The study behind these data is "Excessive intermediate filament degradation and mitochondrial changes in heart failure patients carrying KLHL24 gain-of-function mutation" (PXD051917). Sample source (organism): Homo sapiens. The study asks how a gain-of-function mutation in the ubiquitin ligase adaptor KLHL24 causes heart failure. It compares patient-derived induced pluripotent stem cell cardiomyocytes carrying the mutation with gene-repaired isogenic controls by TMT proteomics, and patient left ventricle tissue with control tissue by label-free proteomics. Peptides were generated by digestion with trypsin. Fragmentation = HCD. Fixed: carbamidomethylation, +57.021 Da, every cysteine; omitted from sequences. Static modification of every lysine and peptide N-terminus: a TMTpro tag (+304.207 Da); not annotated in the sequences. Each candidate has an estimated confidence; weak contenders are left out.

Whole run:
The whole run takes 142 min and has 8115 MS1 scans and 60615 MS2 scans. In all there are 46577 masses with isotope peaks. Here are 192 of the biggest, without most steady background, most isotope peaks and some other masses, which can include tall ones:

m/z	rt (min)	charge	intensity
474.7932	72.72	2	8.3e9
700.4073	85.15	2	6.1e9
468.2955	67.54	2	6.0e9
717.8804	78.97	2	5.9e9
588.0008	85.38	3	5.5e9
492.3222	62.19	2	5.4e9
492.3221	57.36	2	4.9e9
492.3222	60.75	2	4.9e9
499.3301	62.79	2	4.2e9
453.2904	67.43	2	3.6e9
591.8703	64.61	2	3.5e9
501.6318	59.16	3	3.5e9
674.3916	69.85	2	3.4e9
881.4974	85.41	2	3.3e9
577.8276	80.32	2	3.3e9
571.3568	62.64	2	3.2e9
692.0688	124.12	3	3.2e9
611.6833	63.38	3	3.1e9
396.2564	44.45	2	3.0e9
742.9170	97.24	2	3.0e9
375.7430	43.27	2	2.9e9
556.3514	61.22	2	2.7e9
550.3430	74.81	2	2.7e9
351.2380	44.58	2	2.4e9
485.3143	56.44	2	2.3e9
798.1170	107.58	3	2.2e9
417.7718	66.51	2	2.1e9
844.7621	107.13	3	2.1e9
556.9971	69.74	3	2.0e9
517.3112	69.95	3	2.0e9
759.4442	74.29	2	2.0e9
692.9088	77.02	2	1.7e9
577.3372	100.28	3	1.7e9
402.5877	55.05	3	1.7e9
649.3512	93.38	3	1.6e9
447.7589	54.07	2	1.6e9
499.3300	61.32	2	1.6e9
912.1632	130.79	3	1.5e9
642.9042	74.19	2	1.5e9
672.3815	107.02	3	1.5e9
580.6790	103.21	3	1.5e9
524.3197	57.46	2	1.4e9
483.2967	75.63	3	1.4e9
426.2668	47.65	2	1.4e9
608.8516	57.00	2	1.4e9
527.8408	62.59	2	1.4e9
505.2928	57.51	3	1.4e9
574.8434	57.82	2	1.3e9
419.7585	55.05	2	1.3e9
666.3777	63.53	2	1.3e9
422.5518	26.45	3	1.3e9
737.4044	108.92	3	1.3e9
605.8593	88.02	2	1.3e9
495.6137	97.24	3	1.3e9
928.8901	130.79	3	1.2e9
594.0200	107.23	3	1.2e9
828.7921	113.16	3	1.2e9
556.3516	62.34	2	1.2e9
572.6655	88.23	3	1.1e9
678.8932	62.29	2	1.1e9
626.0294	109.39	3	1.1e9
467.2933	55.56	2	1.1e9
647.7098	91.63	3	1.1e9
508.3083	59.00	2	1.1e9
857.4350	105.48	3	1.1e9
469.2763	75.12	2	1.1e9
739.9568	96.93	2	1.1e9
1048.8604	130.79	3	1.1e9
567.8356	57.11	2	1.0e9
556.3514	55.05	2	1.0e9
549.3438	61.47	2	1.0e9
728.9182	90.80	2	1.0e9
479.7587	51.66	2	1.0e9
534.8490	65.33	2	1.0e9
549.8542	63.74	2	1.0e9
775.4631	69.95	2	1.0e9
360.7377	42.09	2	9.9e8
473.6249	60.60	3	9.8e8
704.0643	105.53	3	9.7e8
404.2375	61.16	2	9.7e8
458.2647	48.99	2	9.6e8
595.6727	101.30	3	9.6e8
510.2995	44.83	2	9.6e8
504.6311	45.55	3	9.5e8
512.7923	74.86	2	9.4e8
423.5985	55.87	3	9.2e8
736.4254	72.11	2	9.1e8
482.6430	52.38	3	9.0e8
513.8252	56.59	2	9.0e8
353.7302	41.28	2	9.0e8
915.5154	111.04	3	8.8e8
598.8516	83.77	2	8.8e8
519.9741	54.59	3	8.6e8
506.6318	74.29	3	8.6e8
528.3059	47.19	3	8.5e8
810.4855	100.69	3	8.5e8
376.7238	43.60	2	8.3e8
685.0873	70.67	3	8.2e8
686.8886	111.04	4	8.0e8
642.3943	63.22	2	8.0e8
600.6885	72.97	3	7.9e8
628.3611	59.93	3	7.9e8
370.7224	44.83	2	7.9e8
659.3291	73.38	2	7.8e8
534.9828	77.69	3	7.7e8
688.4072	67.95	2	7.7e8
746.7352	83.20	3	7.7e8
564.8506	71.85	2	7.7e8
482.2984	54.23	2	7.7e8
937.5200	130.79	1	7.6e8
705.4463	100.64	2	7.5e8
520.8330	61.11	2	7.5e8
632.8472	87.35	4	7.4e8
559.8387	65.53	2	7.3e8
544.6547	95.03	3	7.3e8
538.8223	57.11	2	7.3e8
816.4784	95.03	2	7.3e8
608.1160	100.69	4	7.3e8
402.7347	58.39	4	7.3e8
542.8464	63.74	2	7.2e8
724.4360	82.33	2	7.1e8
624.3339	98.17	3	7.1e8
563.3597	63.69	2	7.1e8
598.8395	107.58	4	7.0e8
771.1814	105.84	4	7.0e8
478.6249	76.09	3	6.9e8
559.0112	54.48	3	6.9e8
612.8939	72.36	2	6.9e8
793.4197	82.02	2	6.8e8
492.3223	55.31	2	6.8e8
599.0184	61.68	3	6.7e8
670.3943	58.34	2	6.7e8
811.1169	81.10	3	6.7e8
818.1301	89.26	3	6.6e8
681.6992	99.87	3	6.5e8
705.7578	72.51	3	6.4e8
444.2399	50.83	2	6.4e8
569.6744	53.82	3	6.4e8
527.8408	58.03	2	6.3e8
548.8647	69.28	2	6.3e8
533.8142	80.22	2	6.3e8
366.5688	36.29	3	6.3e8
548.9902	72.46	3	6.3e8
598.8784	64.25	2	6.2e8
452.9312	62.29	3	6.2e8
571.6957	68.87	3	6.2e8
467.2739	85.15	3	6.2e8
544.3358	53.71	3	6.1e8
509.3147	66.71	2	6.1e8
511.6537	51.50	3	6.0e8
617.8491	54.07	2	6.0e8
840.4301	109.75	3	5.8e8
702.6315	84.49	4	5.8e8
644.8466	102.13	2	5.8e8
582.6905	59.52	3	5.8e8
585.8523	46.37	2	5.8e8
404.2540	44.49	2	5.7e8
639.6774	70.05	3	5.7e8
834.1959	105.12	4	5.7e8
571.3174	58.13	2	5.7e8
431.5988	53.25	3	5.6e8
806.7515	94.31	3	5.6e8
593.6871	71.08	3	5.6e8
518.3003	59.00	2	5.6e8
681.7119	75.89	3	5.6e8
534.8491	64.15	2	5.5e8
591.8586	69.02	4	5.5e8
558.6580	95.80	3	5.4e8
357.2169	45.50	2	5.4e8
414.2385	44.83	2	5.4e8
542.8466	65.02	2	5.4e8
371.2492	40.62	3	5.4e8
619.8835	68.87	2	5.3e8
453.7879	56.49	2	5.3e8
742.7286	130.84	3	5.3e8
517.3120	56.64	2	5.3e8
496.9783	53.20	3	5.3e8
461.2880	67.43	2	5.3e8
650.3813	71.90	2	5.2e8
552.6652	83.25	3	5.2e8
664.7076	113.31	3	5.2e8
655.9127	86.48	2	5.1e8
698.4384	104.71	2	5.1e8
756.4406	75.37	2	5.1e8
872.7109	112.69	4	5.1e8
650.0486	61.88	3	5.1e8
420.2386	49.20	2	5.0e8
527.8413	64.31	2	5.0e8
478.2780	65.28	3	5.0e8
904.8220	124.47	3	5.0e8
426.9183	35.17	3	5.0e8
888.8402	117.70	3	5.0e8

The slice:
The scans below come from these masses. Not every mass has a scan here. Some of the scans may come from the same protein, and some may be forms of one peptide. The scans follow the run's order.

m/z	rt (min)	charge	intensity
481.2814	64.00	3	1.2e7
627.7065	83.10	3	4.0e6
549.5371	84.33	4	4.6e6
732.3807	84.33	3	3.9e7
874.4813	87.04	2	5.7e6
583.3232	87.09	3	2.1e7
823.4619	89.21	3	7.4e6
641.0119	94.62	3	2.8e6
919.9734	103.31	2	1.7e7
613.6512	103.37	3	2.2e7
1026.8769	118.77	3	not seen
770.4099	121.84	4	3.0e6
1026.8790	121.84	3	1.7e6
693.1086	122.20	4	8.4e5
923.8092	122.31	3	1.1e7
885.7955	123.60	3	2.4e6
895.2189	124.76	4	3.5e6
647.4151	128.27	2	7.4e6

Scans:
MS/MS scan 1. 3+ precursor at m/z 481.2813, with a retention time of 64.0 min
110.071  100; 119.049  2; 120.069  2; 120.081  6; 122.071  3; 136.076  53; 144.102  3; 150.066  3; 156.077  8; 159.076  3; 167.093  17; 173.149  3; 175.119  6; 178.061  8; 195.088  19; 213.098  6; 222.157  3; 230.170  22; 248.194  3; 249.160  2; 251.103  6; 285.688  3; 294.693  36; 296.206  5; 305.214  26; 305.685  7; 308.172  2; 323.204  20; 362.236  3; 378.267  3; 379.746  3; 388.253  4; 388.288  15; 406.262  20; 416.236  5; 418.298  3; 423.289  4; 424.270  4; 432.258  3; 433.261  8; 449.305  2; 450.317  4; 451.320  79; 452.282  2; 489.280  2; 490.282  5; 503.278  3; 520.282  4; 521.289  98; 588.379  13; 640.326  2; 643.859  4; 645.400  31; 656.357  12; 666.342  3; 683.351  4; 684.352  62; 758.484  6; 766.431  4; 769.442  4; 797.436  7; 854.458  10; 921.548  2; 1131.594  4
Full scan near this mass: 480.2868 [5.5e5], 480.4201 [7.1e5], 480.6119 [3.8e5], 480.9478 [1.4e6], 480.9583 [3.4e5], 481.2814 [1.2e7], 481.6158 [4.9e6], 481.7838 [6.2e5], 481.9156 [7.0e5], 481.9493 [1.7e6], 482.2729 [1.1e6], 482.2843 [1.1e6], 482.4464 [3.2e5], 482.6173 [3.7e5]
Sequence: TN(deam)YIGHK
ID confidence: 0.99
Lower-ranked matches: none in contention
Fragment matches:
mz,ion
110.071,imm. H
136.076,imm. Y
167.093,internal-GH-CO
195.088,internal-GH
294.693,y2++
305.214,tag ion
308.172,internal-IGH
323.204,y3++
378.267,a1
379.746,y4++
406.262,b1
451.320,y1
503.278,b2-H2O
521.289,b2
588.379,y2
645.400,y3
656.357,a3
666.342,b3-H2O
684.352,b3
758.484,y4
769.442,a4
797.436,b4
854.458,b5
921.548,y5

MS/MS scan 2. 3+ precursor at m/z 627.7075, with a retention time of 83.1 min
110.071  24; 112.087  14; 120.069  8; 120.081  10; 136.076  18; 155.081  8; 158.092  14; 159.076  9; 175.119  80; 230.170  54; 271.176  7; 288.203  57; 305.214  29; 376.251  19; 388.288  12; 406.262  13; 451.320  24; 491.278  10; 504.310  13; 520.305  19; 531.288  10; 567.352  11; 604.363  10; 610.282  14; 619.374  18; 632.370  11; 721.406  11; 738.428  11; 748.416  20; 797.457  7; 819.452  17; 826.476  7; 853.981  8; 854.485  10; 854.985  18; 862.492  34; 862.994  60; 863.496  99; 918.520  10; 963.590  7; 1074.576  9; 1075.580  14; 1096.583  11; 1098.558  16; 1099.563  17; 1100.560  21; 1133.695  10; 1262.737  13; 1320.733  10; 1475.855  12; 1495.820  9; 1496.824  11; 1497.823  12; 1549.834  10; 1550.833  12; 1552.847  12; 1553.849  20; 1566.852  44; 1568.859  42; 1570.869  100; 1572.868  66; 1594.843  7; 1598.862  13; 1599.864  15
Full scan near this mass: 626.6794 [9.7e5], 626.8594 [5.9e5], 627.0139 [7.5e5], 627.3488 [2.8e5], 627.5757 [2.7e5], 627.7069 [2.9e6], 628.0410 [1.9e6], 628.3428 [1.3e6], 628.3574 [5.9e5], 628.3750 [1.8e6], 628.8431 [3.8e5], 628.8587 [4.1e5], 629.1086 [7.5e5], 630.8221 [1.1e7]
Sequence: TGGVEAVKNELR
ID confidence: 0.99
Lower-ranked matches: none in contention
Fragment matches:
mz,ion
112.087,imm. R-NH3
158.092,y1-NH3
175.119,y1
271.176,y2-NH3
288.203,y2
305.214,tag ion
406.262,b1
520.305,b3
531.288,y4
567.352,y7++
619.374,b4
738.428,y11++
748.416,b5
797.457,b10++
819.452,b6
918.520,b7
963.590,y5
1133.695,y7
1262.737,y8
1475.855,y11

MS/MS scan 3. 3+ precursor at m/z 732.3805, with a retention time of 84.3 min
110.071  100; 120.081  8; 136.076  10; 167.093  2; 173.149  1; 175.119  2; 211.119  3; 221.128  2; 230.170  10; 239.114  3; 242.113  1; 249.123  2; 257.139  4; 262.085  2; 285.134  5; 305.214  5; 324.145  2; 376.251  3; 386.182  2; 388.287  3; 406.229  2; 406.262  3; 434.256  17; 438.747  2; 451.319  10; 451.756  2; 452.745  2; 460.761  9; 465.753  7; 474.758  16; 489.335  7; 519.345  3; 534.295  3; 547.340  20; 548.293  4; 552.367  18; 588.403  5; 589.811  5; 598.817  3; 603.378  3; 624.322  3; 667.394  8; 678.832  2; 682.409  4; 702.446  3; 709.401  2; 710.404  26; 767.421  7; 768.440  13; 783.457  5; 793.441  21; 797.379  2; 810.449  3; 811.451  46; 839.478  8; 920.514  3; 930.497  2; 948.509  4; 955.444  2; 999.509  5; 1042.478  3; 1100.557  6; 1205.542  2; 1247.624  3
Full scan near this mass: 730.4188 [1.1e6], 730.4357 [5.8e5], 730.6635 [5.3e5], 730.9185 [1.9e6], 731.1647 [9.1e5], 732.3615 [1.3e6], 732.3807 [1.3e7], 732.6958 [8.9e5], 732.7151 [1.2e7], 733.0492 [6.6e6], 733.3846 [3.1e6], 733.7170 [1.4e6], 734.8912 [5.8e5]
Sequence: EIYTHFTCATDTK
ID confidence: 0.99
Lower-ranked matches: none in contention
Fragment matches:
mz,ion
110.071,imm. H
120.081,imm. F
136.076,imm. Y
211.119,internal-TH-CO
221.128,internal-FT-CO
239.114,internal-TH
249.123,internal-FT
257.139,internal-HF-CO
262.085,internal-TC
285.134,internal-HF
305.214,tag ion
386.182,internal-THF
406.262,a1
434.256,b1
451.319,y1
465.753,b5-H2O++
474.758,b5++
519.345,a2
547.340,b2
548.293,b6++
552.367,y2
589.811,b7-H2O++
598.817,b7++
624.322,y8++
667.394,y3
678.832,b8++
682.409,a3
710.404,b3
768.440,y4
783.457,a4
793.441,b4-H2O
811.451,b4
839.478,y5
920.514,a5
930.497,b5-H2O
948.509,b5
999.509,y6
1100.557,y7
1247.624,y8

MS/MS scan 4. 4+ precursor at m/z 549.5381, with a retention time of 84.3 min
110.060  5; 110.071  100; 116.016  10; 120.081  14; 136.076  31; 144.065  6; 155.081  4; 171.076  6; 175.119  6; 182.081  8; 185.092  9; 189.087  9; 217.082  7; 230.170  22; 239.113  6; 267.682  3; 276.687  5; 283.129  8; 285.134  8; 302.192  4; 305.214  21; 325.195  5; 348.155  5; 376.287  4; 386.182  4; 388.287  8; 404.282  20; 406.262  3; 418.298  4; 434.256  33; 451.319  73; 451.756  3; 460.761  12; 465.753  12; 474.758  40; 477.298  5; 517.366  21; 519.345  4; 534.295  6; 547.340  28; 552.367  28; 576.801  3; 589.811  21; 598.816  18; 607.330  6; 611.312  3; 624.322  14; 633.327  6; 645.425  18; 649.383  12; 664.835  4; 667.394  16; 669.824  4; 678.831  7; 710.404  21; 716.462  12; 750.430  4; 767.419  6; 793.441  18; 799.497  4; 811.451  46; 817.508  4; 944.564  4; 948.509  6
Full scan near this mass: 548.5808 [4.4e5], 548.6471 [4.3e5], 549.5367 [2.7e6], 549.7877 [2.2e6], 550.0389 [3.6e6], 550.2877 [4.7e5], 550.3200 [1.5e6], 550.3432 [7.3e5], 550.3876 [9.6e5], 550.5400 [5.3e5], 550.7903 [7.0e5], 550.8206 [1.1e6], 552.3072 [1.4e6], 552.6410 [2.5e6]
The same neutral mass as scan 3, in a different charge state and at about the same time. The peaks in common include scan 3's b5, b5++, b7++, b8++, y1, y2, y3 and y8++.
Sequence: EIYTHFTCATDTK
ID confidence: 0.99
Lower-ranked matches: none in contention
Fragment matches:
mz,ion
110.071,imm. H
120.081,imm. F
136.076,imm. Y
189.087,internal-TD-CO
217.082,internal-TD
239.113,internal-TH
267.682,y2-H2O++
276.687,y2++
285.134,internal-HF
305.214,tag ion
325.195,y3-H2O++
386.182,internal-THF
406.262,a1
434.256,b1
451.319,y1
465.753,b5-H2O++
474.758,b5++
519.345,a2
547.340,b2
552.367,y2
589.811,b7-H2O++
598.816,b7++
624.322,y8++
649.383,y3-H2O
667.394,y3
669.824,b8-H2O++
678.831,b8++
710.404,b3
750.430,y4-H2O
793.441,b4-H2O
811.451,b4
948.509,b5

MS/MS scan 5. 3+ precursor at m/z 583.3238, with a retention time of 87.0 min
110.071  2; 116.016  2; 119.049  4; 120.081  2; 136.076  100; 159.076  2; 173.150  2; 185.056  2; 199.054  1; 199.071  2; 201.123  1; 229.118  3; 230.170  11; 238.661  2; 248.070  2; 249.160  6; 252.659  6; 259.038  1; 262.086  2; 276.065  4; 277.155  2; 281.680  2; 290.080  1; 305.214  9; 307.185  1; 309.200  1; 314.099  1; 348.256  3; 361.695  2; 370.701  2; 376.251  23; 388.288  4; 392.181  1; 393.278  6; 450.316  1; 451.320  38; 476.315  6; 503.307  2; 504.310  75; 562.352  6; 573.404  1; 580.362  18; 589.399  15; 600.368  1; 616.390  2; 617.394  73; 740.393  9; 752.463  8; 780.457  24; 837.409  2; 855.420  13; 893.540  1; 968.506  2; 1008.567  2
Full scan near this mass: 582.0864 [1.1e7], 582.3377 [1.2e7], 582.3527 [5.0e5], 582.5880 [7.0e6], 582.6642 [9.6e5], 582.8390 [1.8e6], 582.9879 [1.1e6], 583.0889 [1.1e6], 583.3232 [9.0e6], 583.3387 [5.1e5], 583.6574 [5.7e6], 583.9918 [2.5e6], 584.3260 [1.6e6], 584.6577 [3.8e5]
Sequence: AQLYIDCEK
ID confidence: 0.99
Lower-ranked matches: none in contention
Fragment matches:
mz,ion
136.076,imm. Y
201.123,internal-ID-CO
229.118,internal-ID
248.070,internal-DC-CO
249.160,internal-LY-CO
262.086,internal-CE-CO
276.065,internal-DC
277.155,internal-LY
281.680,y2-H2O++
290.080,internal-CE
305.214,tag ion
348.256,a1
361.695,y3-H2O++
370.701,y3++
376.251,b1
392.181,internal-YID
451.320,y1
476.315,a2
504.310,b2
562.352,y2-H2O
580.362,y2
589.399,a3
600.368,b3-NH3
617.394,b3
740.393,y3
752.463,a4
780.457,b4
837.409,y4-H2O
855.420,y4
893.540,b5
968.506,y5
1008.567,b6

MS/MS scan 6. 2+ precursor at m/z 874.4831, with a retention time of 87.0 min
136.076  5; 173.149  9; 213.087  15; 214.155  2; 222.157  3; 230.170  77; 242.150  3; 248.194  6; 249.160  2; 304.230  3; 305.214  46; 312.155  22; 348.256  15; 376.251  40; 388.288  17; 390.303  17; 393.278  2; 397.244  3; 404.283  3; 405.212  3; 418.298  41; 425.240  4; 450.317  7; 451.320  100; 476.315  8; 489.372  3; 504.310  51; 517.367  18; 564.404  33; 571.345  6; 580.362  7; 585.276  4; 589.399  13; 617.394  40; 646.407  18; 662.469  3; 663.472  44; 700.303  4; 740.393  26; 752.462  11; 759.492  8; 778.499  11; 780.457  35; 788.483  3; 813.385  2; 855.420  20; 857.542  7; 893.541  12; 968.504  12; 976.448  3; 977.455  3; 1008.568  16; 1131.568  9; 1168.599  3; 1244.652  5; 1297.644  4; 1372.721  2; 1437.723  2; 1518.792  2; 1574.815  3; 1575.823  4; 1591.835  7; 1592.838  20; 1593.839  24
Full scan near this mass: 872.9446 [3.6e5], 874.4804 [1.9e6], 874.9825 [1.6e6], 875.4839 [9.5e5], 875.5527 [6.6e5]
Same neutral mass as scan 5, at another charge and at about the same time. The peaks in common include that scan's b4, b5, b6, y1, y2, y3, y4 and y5.
Sequence: AQLYIDCEK
ID confidence: 0.99
Lower-ranked matches: none in contention
Fragment matches:
mz,ion
136.076,imm. Y
214.155,internal-QL-CO
242.150,internal-QL
305.214,tag ion
348.256,a1
376.251,b1
405.212,internal-QLY
451.320,y1
476.315,a2
504.310,b2
580.362,y2
589.399,a3
617.394,b3
740.393,y3
752.462,a4
780.457,b4
855.420,y4
893.541,b5
968.504,y5
1008.568,b6
1131.568,y6
1168.599,b7
1244.652,y7
1297.644,b8
1372.721,y8

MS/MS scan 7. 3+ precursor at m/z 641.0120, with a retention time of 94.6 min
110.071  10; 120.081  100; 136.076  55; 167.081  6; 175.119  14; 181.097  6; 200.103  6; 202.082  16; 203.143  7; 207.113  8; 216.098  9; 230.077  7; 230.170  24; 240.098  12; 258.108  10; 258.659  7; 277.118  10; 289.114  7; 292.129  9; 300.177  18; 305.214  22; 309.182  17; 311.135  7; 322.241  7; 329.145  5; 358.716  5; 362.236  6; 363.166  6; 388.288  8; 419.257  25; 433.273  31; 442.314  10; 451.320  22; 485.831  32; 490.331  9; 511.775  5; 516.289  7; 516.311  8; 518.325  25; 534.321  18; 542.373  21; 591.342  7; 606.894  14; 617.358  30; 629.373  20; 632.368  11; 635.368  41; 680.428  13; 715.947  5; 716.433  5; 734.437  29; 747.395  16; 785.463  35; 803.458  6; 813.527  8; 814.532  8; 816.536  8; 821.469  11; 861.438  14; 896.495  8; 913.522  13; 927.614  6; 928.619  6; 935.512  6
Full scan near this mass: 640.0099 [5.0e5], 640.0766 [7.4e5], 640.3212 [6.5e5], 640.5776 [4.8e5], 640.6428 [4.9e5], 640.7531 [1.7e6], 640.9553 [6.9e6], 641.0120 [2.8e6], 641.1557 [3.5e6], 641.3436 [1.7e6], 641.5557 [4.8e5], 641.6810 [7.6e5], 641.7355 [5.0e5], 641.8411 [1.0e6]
Sequence: GGVNDNFQGVLQNVR
ID confidence: 0.99
Lower-ranked matches: none in contention
Fragment matches:
mz,ion
120.081,imm. F
175.119,y1
305.214,tag ion
329.145,internal-VND
362.236,b1
419.257,b2
490.331,a3
516.289,y4
518.325,b3
629.373,y5
632.368,b4
747.395,b5
785.463,y7
861.438,b6
896.495,y8-NH3
913.522,y8

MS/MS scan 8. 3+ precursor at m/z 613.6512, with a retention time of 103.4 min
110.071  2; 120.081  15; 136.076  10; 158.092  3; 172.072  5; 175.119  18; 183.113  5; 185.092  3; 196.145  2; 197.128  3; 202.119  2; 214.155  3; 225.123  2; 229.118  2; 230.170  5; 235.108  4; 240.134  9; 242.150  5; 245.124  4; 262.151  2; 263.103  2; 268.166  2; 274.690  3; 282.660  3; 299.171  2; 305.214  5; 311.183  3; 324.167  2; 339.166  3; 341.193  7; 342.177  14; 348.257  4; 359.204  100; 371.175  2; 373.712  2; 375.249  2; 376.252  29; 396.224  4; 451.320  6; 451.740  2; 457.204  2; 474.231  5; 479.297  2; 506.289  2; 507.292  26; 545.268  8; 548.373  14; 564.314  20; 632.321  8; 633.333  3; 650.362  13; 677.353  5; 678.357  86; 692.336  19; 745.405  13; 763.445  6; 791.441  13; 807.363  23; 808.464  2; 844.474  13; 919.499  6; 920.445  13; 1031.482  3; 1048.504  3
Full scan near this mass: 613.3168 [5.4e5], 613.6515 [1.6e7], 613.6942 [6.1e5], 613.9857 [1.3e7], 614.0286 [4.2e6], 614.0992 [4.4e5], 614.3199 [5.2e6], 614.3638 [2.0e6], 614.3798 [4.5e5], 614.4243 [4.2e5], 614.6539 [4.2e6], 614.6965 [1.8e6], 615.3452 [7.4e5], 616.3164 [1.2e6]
Sequence: AMGNLQIDFADPSR
ID confidence: 0.99
Lower-ranked matches: none in contention
Fragment matches:
mz,ion
120.081,imm. F
158.092,y1-NH3
172.072,internal-GN
175.119,y1
185.092,internal-PS
214.155,internal-LQ-CO
229.118,internal-ID
235.108,internal-DF-CO
242.150,internal-LQ
245.124,y2-NH3
262.151,y2
263.103,internal-DF
305.214,tag ion
341.193,y3-H2O
342.177,y3-NH3
348.257,a1
359.204,y3
376.252,b1
457.204,y4-NH3
474.231,y4
479.297,a2
507.292,b2
545.268,y5
564.314,b3
650.362,a4
678.357,b4
692.336,y6
763.445,a5
791.441,b5
807.363,y7
919.499,b6
920.445,y8
1031.482,y9-NH3
1048.504,y9

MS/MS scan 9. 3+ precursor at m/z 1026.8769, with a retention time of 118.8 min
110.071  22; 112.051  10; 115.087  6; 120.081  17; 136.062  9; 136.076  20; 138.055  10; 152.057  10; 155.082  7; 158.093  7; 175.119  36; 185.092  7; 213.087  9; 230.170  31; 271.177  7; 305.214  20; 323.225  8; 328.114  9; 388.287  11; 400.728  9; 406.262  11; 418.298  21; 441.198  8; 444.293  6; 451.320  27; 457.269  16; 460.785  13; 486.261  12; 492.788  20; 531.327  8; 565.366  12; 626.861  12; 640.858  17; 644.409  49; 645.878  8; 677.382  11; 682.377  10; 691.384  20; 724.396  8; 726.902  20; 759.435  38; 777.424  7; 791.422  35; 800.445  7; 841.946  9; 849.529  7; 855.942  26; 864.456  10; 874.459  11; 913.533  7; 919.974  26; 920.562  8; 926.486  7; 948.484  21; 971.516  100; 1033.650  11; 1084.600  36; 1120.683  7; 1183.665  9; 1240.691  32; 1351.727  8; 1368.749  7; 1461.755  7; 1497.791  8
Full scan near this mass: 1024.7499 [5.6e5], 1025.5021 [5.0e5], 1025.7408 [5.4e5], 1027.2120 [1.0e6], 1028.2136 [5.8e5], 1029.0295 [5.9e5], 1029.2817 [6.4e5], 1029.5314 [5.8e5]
Sequence: RQLFALSCTAEEQGVLPDDLSGVIR
ID confidence: 0.99
Lower-ranked matches: none in contention
Fragment matches:
mz,ion
120.081,imm. F
158.093,y1-NH3
175.119,y1
185.092,internal-PD-CO
213.087,internal-PD
271.177,y2-NH3
305.214,tag ion
328.114,internal-PDD
441.198,internal-LPDD
444.293,y4
460.785,b5++
486.261,y9++
531.327,y5
640.858,b8++
644.409,y6
682.377,b9-H2O++
691.384,b9++
726.902,b10++
759.435,y7
791.422,b11++
849.529,b4
855.942,b12++
874.459,y8
919.974,b13++
920.562,b5
948.484,b14++
971.516,y9
1033.650,b6
1084.600,y10
1120.683,b7
1183.665,y11
1240.691,y12
1351.727,y13-NH3
1368.749,y13
1497.791,y14

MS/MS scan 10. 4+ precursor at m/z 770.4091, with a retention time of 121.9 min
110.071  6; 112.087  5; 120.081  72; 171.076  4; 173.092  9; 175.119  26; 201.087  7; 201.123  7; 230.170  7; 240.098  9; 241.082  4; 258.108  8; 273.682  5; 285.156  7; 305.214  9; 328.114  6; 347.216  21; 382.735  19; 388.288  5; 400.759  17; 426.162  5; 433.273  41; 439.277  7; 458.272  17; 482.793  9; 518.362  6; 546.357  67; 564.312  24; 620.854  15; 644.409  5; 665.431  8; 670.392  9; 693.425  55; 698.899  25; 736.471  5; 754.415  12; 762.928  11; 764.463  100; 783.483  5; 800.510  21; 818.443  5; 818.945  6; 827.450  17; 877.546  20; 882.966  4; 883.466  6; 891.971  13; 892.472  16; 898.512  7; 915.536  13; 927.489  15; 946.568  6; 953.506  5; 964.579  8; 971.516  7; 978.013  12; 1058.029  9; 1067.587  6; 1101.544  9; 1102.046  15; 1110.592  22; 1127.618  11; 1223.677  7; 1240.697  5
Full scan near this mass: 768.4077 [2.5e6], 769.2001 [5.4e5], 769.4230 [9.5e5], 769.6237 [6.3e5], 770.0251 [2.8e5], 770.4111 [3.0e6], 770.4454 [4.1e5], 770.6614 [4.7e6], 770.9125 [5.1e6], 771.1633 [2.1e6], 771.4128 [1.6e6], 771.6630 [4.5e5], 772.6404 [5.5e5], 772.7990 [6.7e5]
Sequence: QLFALSCTAEEQGVLPDDLSGVIRR
ID confidence: 0.99
Lower-ranked matches: none in contention
Fragment matches:
mz,ion
112.087,imm. R-NH3
120.081,imm. F
173.092,internal-TA
175.119,y1
201.087,internal-AE
201.123,internal-LS
240.098,internal-EQ-H2O
258.108,internal-EQ
285.156,internal-QGV
305.214,tag ion
328.114,internal-PDD
400.759,y7++
433.273,b1
458.272,y8++
518.362,a2
546.357,b2
564.312,y10++
620.854,y11++
665.431,a3
670.392,y12++
693.425,b3
698.899,y13++
736.471,a4
754.415,y14-NH3++
762.928,y14++
764.463,b4
783.483,y7-NH3
800.510,y7
818.443,y15-H2O++
818.945,y15-H2O++ isotope
827.450,y15++
877.546,b5
882.966,y16-H2O++
883.466,y16-H2O++ isotope
891.971,y16++
892.472,y16++ isotope
898.512,y8-NH3
915.536,y8
927.489,y17++
946.568,b6-H2O
964.579,b6
978.013,y18++
1058.029,y19++
1101.544,y20++
1102.046,y20++ isotope
1110.592,y10-NH3
1127.618,y10
1223.677,y11-NH3
1240.697,y11

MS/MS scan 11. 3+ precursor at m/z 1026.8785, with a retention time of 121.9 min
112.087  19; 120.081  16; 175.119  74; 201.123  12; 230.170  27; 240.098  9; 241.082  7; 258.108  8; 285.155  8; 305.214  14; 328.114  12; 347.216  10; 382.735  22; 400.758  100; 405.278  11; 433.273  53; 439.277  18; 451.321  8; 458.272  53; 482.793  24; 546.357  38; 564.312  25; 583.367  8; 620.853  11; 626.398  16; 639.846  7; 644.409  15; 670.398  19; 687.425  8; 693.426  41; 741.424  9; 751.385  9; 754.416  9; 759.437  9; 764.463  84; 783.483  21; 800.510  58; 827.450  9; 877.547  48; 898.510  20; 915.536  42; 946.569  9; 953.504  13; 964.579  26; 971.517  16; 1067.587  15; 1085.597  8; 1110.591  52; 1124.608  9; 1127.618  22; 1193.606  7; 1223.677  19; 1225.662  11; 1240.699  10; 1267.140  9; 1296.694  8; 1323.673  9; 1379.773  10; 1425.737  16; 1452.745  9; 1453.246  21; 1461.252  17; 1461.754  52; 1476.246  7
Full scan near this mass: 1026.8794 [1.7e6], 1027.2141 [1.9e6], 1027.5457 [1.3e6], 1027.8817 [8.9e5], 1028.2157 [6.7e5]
Same neutral mass as scan 10, at another charge and at about the same time. The peaks in common include scan 10's y7++, y8, y8++, y10, y10++, y11, y11++ and y15++.
Sequence: QLFALSCTAEEQGVLPDDLSGVIRR
ID confidence: 0.99
Lower-ranked matches: none in contention
Fragment matches:
mz,ion
112.087,imm. R-NH3
120.081,imm. F
175.119,y1
201.123,internal-LS
240.098,internal-EQ-H2O
258.108,internal-EQ
285.155,internal-QGV
305.214,tag ion
328.114,internal-PDD
400.758,y7++
405.278,a1
433.273,b1
458.272,y8++
546.357,b2
564.312,y10++
583.367,y5-NH3
620.853,y11++
687.425,y6
693.426,b3
754.416,y14-NH3++
764.463,b4
783.483,y7-NH3
800.510,y7
827.450,y15++
877.547,b5
898.510,y8-NH3
915.536,y8
946.569,b6-H2O
964.579,b6
1110.591,y10-NH3
1124.608,b7
1127.618,y10
1193.606,y22++
1223.677,y11-NH3
1225.662,b8
1240.699,y11
1267.140,y23++
1296.694,b9
1323.673,y24++
1379.773,y13-NH3
1425.737,b10
1452.745,b24++
1453.246,b24++ isotope

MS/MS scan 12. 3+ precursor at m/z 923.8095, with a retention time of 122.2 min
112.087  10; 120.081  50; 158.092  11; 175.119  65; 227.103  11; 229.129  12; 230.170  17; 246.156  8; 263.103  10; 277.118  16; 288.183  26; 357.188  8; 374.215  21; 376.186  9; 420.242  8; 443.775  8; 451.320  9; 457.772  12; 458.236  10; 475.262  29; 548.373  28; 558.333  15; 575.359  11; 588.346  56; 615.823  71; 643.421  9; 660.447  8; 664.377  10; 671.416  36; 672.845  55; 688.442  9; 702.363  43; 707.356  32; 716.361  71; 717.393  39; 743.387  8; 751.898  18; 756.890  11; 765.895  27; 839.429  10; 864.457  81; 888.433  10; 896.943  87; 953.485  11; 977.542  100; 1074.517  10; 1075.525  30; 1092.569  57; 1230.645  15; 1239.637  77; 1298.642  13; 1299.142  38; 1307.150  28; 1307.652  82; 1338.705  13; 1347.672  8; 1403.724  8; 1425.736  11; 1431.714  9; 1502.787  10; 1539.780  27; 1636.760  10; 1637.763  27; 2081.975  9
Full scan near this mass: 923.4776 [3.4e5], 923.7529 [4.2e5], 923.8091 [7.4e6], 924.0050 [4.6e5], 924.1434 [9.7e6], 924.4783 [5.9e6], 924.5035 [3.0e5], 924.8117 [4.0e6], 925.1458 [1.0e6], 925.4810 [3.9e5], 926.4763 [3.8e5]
Sequence: NRIPESGGDNSVFDIFELTGAAR
ID confidence: 0.99
Lower-ranked matches: none in contention
Fragment matches:
mz,ion
112.087,imm. R-NH3
120.081,imm. F
158.092,y1-NH3
175.119,y1
227.103,internal-PE
229.129,y2-NH3
246.156,y2
263.103,internal-FD
277.118,internal-FE
288.183,b2++
357.188,y4-NH3
374.215,y4
376.186,internal-FDI
457.772,b5++
458.236,y5-NH3
475.262,y5
558.333,b2-NH3
575.359,b2
588.346,y6
615.823,b9++
660.447,a3
671.416,b3-NH3
672.845,b10++
688.442,b3
707.356,b11-H2O++
716.361,b11++
717.393,y7
756.890,b12-H2O++
765.895,b12++
839.429,b13++
864.457,y8
888.433,b14-NH3++
896.943,b14++
953.485,b15++
977.542,y9
1092.569,y10
1230.645,b9
1239.637,y11
1338.705,y12
1403.724,a11
1425.736,y13
1431.714,b11
1539.780,y14
2081.975,y20

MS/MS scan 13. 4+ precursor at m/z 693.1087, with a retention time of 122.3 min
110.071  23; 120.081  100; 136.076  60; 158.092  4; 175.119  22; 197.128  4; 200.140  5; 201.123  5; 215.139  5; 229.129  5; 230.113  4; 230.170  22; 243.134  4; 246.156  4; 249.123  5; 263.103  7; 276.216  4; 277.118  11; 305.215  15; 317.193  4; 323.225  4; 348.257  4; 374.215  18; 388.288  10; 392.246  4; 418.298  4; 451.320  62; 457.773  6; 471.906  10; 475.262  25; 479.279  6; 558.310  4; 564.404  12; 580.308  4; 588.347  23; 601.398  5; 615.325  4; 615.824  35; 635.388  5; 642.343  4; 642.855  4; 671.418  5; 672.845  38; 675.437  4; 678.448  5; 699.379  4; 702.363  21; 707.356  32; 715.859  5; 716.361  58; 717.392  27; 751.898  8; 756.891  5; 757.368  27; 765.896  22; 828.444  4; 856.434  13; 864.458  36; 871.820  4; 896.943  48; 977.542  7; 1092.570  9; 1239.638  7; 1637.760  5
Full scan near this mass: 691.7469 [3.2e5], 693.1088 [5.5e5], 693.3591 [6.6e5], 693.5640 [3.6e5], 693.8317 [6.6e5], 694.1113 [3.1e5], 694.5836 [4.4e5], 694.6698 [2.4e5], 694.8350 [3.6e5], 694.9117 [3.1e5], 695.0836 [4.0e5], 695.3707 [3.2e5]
Same neutral mass as scan 12, in a different charge state and at about the same time. The peaks in common include that scan's y4, y5, y6, y7, y8, y9, y10 and y11.
Sequence: NRIPESGGDNSVFDIFELTGAAR
ID confidence: 0.99
Lower-ranked matches: none in contention
Fragment matches:
mz,ion
120.081,imm. F
158.092,y1-NH3
175.119,y1
197.128,internal-LT-H2O
215.139,internal-LT
229.129,y2-NH3
230.113,internal-TGA
243.134,internal-EL
246.156,y2
249.123,internal-FE-CO
263.103,internal-FD
277.118,internal-FE
305.215,tag ion
317.193,y3
374.215,y4
457.773,b5++
475.262,y5
558.310,b8++
588.347,y6
615.824,b9++
671.418,b3-NH3
672.845,b10++
699.379,y7-H2O
707.356,b11-H2O++
716.361,b11++
717.392,y7
756.891,b12-H2O++
765.896,b12++
864.458,y8
896.943,b14++
977.542,y9
1092.570,y10
1239.638,y11

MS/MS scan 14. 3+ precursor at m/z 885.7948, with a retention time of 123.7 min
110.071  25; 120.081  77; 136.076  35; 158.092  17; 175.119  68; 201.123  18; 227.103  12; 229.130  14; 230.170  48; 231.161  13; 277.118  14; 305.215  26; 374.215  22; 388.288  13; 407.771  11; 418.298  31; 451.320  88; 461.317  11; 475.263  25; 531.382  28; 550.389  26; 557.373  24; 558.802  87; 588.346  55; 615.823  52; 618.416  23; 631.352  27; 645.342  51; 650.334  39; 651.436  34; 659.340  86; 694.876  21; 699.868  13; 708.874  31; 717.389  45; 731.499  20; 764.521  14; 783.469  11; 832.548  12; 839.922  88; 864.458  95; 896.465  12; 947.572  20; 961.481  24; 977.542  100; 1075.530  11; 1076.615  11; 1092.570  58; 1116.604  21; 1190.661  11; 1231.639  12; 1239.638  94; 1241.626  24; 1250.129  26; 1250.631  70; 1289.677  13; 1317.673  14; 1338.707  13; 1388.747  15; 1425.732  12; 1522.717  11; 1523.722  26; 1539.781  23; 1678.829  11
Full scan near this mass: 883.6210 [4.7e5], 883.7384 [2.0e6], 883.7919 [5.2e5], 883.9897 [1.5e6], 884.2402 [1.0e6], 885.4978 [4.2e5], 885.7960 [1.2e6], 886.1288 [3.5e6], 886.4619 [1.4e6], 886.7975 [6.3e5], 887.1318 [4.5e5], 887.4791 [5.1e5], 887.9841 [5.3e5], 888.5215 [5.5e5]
Relative to scan 13, the neutral mass is about 114.04 Da lighter. Shared peaks include scan 13's y4, y5, y6, y7, y8, y9, y10 and y11. Moved by the same mass, divided by the ion's charge: scan 13's b9++ to 558.802 (b8++ here), b10++ to 615.823 (b9++ here), b11++ to 659.340 (b10++ here), b12++ to 708.874 (b11++ here), b14++ to 839.922 (b13++ here).
Sequence: RIPESGGDNSVFDIFELTGAAR
ID confidence: 0.99
Lower-ranked matches: none in contention
Fragment matches:
mz,ion
120.081,imm. F
158.092,y1-NH3
175.119,y1
227.103,internal-PE
229.130,y2-NH3
231.161,b1++
277.118,internal-FE
305.215,tag ion
374.215,y4
461.317,b1
475.263,y5
557.373,b2-NH3
558.802,b8++
588.346,y6
615.823,b9++
650.334,b10-H2O++
659.340,b10++
699.868,b11-H2O++
708.874,b11++
717.389,y7
783.469,b4-NH3
839.922,b13++
864.458,y8
896.465,b14++
961.481,b15-NH3++
977.542,y9
1092.570,y10
1116.604,b8
1239.638,y11
1289.677,a10
1317.673,b10
1338.707,y12
1425.732,y13
1539.781,y14
1678.829,b13

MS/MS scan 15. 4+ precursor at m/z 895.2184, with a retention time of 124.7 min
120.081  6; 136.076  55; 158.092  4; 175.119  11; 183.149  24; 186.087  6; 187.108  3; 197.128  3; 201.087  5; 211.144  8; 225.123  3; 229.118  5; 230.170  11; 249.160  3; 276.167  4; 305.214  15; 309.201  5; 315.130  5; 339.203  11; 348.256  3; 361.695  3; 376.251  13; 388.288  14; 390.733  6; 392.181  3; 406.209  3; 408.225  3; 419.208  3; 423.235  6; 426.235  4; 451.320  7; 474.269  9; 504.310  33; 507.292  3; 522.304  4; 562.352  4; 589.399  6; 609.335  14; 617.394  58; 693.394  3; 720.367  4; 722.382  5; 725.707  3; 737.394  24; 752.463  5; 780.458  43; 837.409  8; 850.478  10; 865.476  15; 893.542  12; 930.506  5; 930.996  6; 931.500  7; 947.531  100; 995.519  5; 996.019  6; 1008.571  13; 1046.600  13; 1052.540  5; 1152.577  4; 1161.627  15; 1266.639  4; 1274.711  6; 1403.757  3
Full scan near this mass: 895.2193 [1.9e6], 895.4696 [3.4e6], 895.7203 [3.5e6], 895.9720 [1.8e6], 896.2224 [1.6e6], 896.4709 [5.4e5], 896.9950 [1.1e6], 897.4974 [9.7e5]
Against scan 6, the neutral mass is about 1829.89 Da heavier. Recurring here: that scan's b1, b2, b3, b4, b5 and b6.
Sequence: AQLYIDCEKMENAELDVPIQSVFTR
ID confidence: 0.99
Lower-ranked matches: none in contention
Fragment matches:
mz,ion
120.081,imm. F
136.076,imm. Y
158.092,y1-NH3
175.119,y1
183.149,internal-PI-CO
186.087,internal-NA
187.108,internal-SV
197.128,internal-VP
201.087,internal-AE
211.144,internal-PI
229.118,internal-ID
276.167,y2
305.214,tag ion
315.130,internal-ENA
339.203,internal-PIQ
348.256,a1
376.251,b1
392.181,internal-YID
406.209,y3-NH3
423.235,y3
426.235,internal-PIQS
474.269,y8++
504.310,b2
522.304,y4
562.352,internal-EK
589.399,a3
609.335,y5
617.394,b3
693.394,internal-EKM
720.367,y6-NH3
722.382,internal-CEK
737.394,y6
752.463,a4
780.458,b4
837.409,internal-DCEK
850.478,y7
865.476,b9++
893.542,b5
930.506,y8-NH3
930.996,b10++
931.500,b10++ isotope
947.531,y8
995.519,b11++
996.019,b11++ isotope
1008.571,b6
1046.600,y9
1052.540,b12++
1152.577,b14++
1161.627,y10
1266.639,b16++
1274.711,y11
1403.757,y12

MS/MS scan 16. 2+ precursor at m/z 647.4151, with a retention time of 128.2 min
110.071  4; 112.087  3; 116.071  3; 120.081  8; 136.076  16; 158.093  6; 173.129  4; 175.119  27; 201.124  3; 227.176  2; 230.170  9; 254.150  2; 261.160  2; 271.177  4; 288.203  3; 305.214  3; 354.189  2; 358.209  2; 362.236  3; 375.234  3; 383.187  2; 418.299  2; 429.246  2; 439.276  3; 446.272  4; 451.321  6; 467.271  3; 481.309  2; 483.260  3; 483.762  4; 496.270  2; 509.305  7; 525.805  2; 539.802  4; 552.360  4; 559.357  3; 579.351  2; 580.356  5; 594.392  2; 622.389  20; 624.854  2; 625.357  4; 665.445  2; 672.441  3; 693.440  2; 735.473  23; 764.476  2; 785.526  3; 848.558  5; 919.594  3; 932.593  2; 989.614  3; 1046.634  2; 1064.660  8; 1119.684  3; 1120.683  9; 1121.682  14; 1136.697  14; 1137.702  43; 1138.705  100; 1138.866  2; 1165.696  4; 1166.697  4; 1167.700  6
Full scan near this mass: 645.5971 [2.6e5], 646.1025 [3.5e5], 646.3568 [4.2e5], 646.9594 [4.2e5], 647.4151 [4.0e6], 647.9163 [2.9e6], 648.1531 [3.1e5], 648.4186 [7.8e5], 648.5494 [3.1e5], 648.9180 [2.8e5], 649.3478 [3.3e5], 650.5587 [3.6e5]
Sequence: GFLLLASLR
ID confidence: 0.99
Lower-ranked matches: none in contention
Fragment matches:
mz,ion
112.087,imm. R-NH3
120.081,imm. F
158.093,y1-NH3
175.119,y1
271.177,y2-NH3
288.203,y2
305.214,tag ion
358.209,y3-NH3
362.236,b1
375.234,y3
429.246,y4-NH3
446.272,y4
481.309,a2
509.305,b2
559.357,y5
594.392,a3
622.389,b3
672.441,y6
735.473,b4
785.526,y7
848.558,b5
919.594,b6
932.593,y8

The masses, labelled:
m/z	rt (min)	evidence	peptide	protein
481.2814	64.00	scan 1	TN(deam)YIGHK	THBS1
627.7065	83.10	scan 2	TGGVEAVKNELR	WASL
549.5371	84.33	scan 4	EIYTHFTCATDTK	GNAI2 (or a close relative)
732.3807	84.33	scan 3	EIYTHFTCATDTK	GNAI2 (or a close relative)
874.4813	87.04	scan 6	AQLYIDCEK	THBS1
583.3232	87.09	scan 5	AQLYIDCEK	THBS1
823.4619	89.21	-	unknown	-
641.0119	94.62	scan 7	GGVNDNFQGVLQNVR	THBS1
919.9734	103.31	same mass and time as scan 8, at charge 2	AMGNLQIDFADPSR	GNAI2
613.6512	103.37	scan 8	AMGNLQIDFADPSR	GNAI2
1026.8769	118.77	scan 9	RQLFALSCTAEEQGVLPDDLSGVIR	GNAI2
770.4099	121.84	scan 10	QLFALSCTAEEQGVLPDDLSGVIRR	GNAI2
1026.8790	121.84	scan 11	QLFALSCTAEEQGVLPDDLSGVIRR	GNAI2
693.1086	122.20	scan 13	NRIPESGGDNSVFDIFELTGAAR	THBS1
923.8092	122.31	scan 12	NRIPESGGDNSVFDIFELTGAAR	THBS1
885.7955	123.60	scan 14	RIPESGGDNSVFDIFELTGAAR	THBS1
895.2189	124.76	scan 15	AQLYIDCEKMENAELDVPIQSVFTR	THBS1
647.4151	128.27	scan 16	GFLLLASLR	THBS1

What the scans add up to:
- Scans 1, 5, 6, 7, 12, 13, 14, 15 and 16: 7 peptides of Thrombospondin-1 (THBS1, P07996). These scans cover residues 19-41, 87-95, 165-189, 202-216 and 256-262 of its 1170 residues.
- Scans 3, 4, 8, 9, 10 and 11: 4 peptides of Guanine nucleotide-binding protein G(i) subunit alpha-2 (GNAI2, P04899). These scans cover residues 87-100, 105-130 and 319-331 of its 355 residues. 1 of the peptides could also come from a close relative.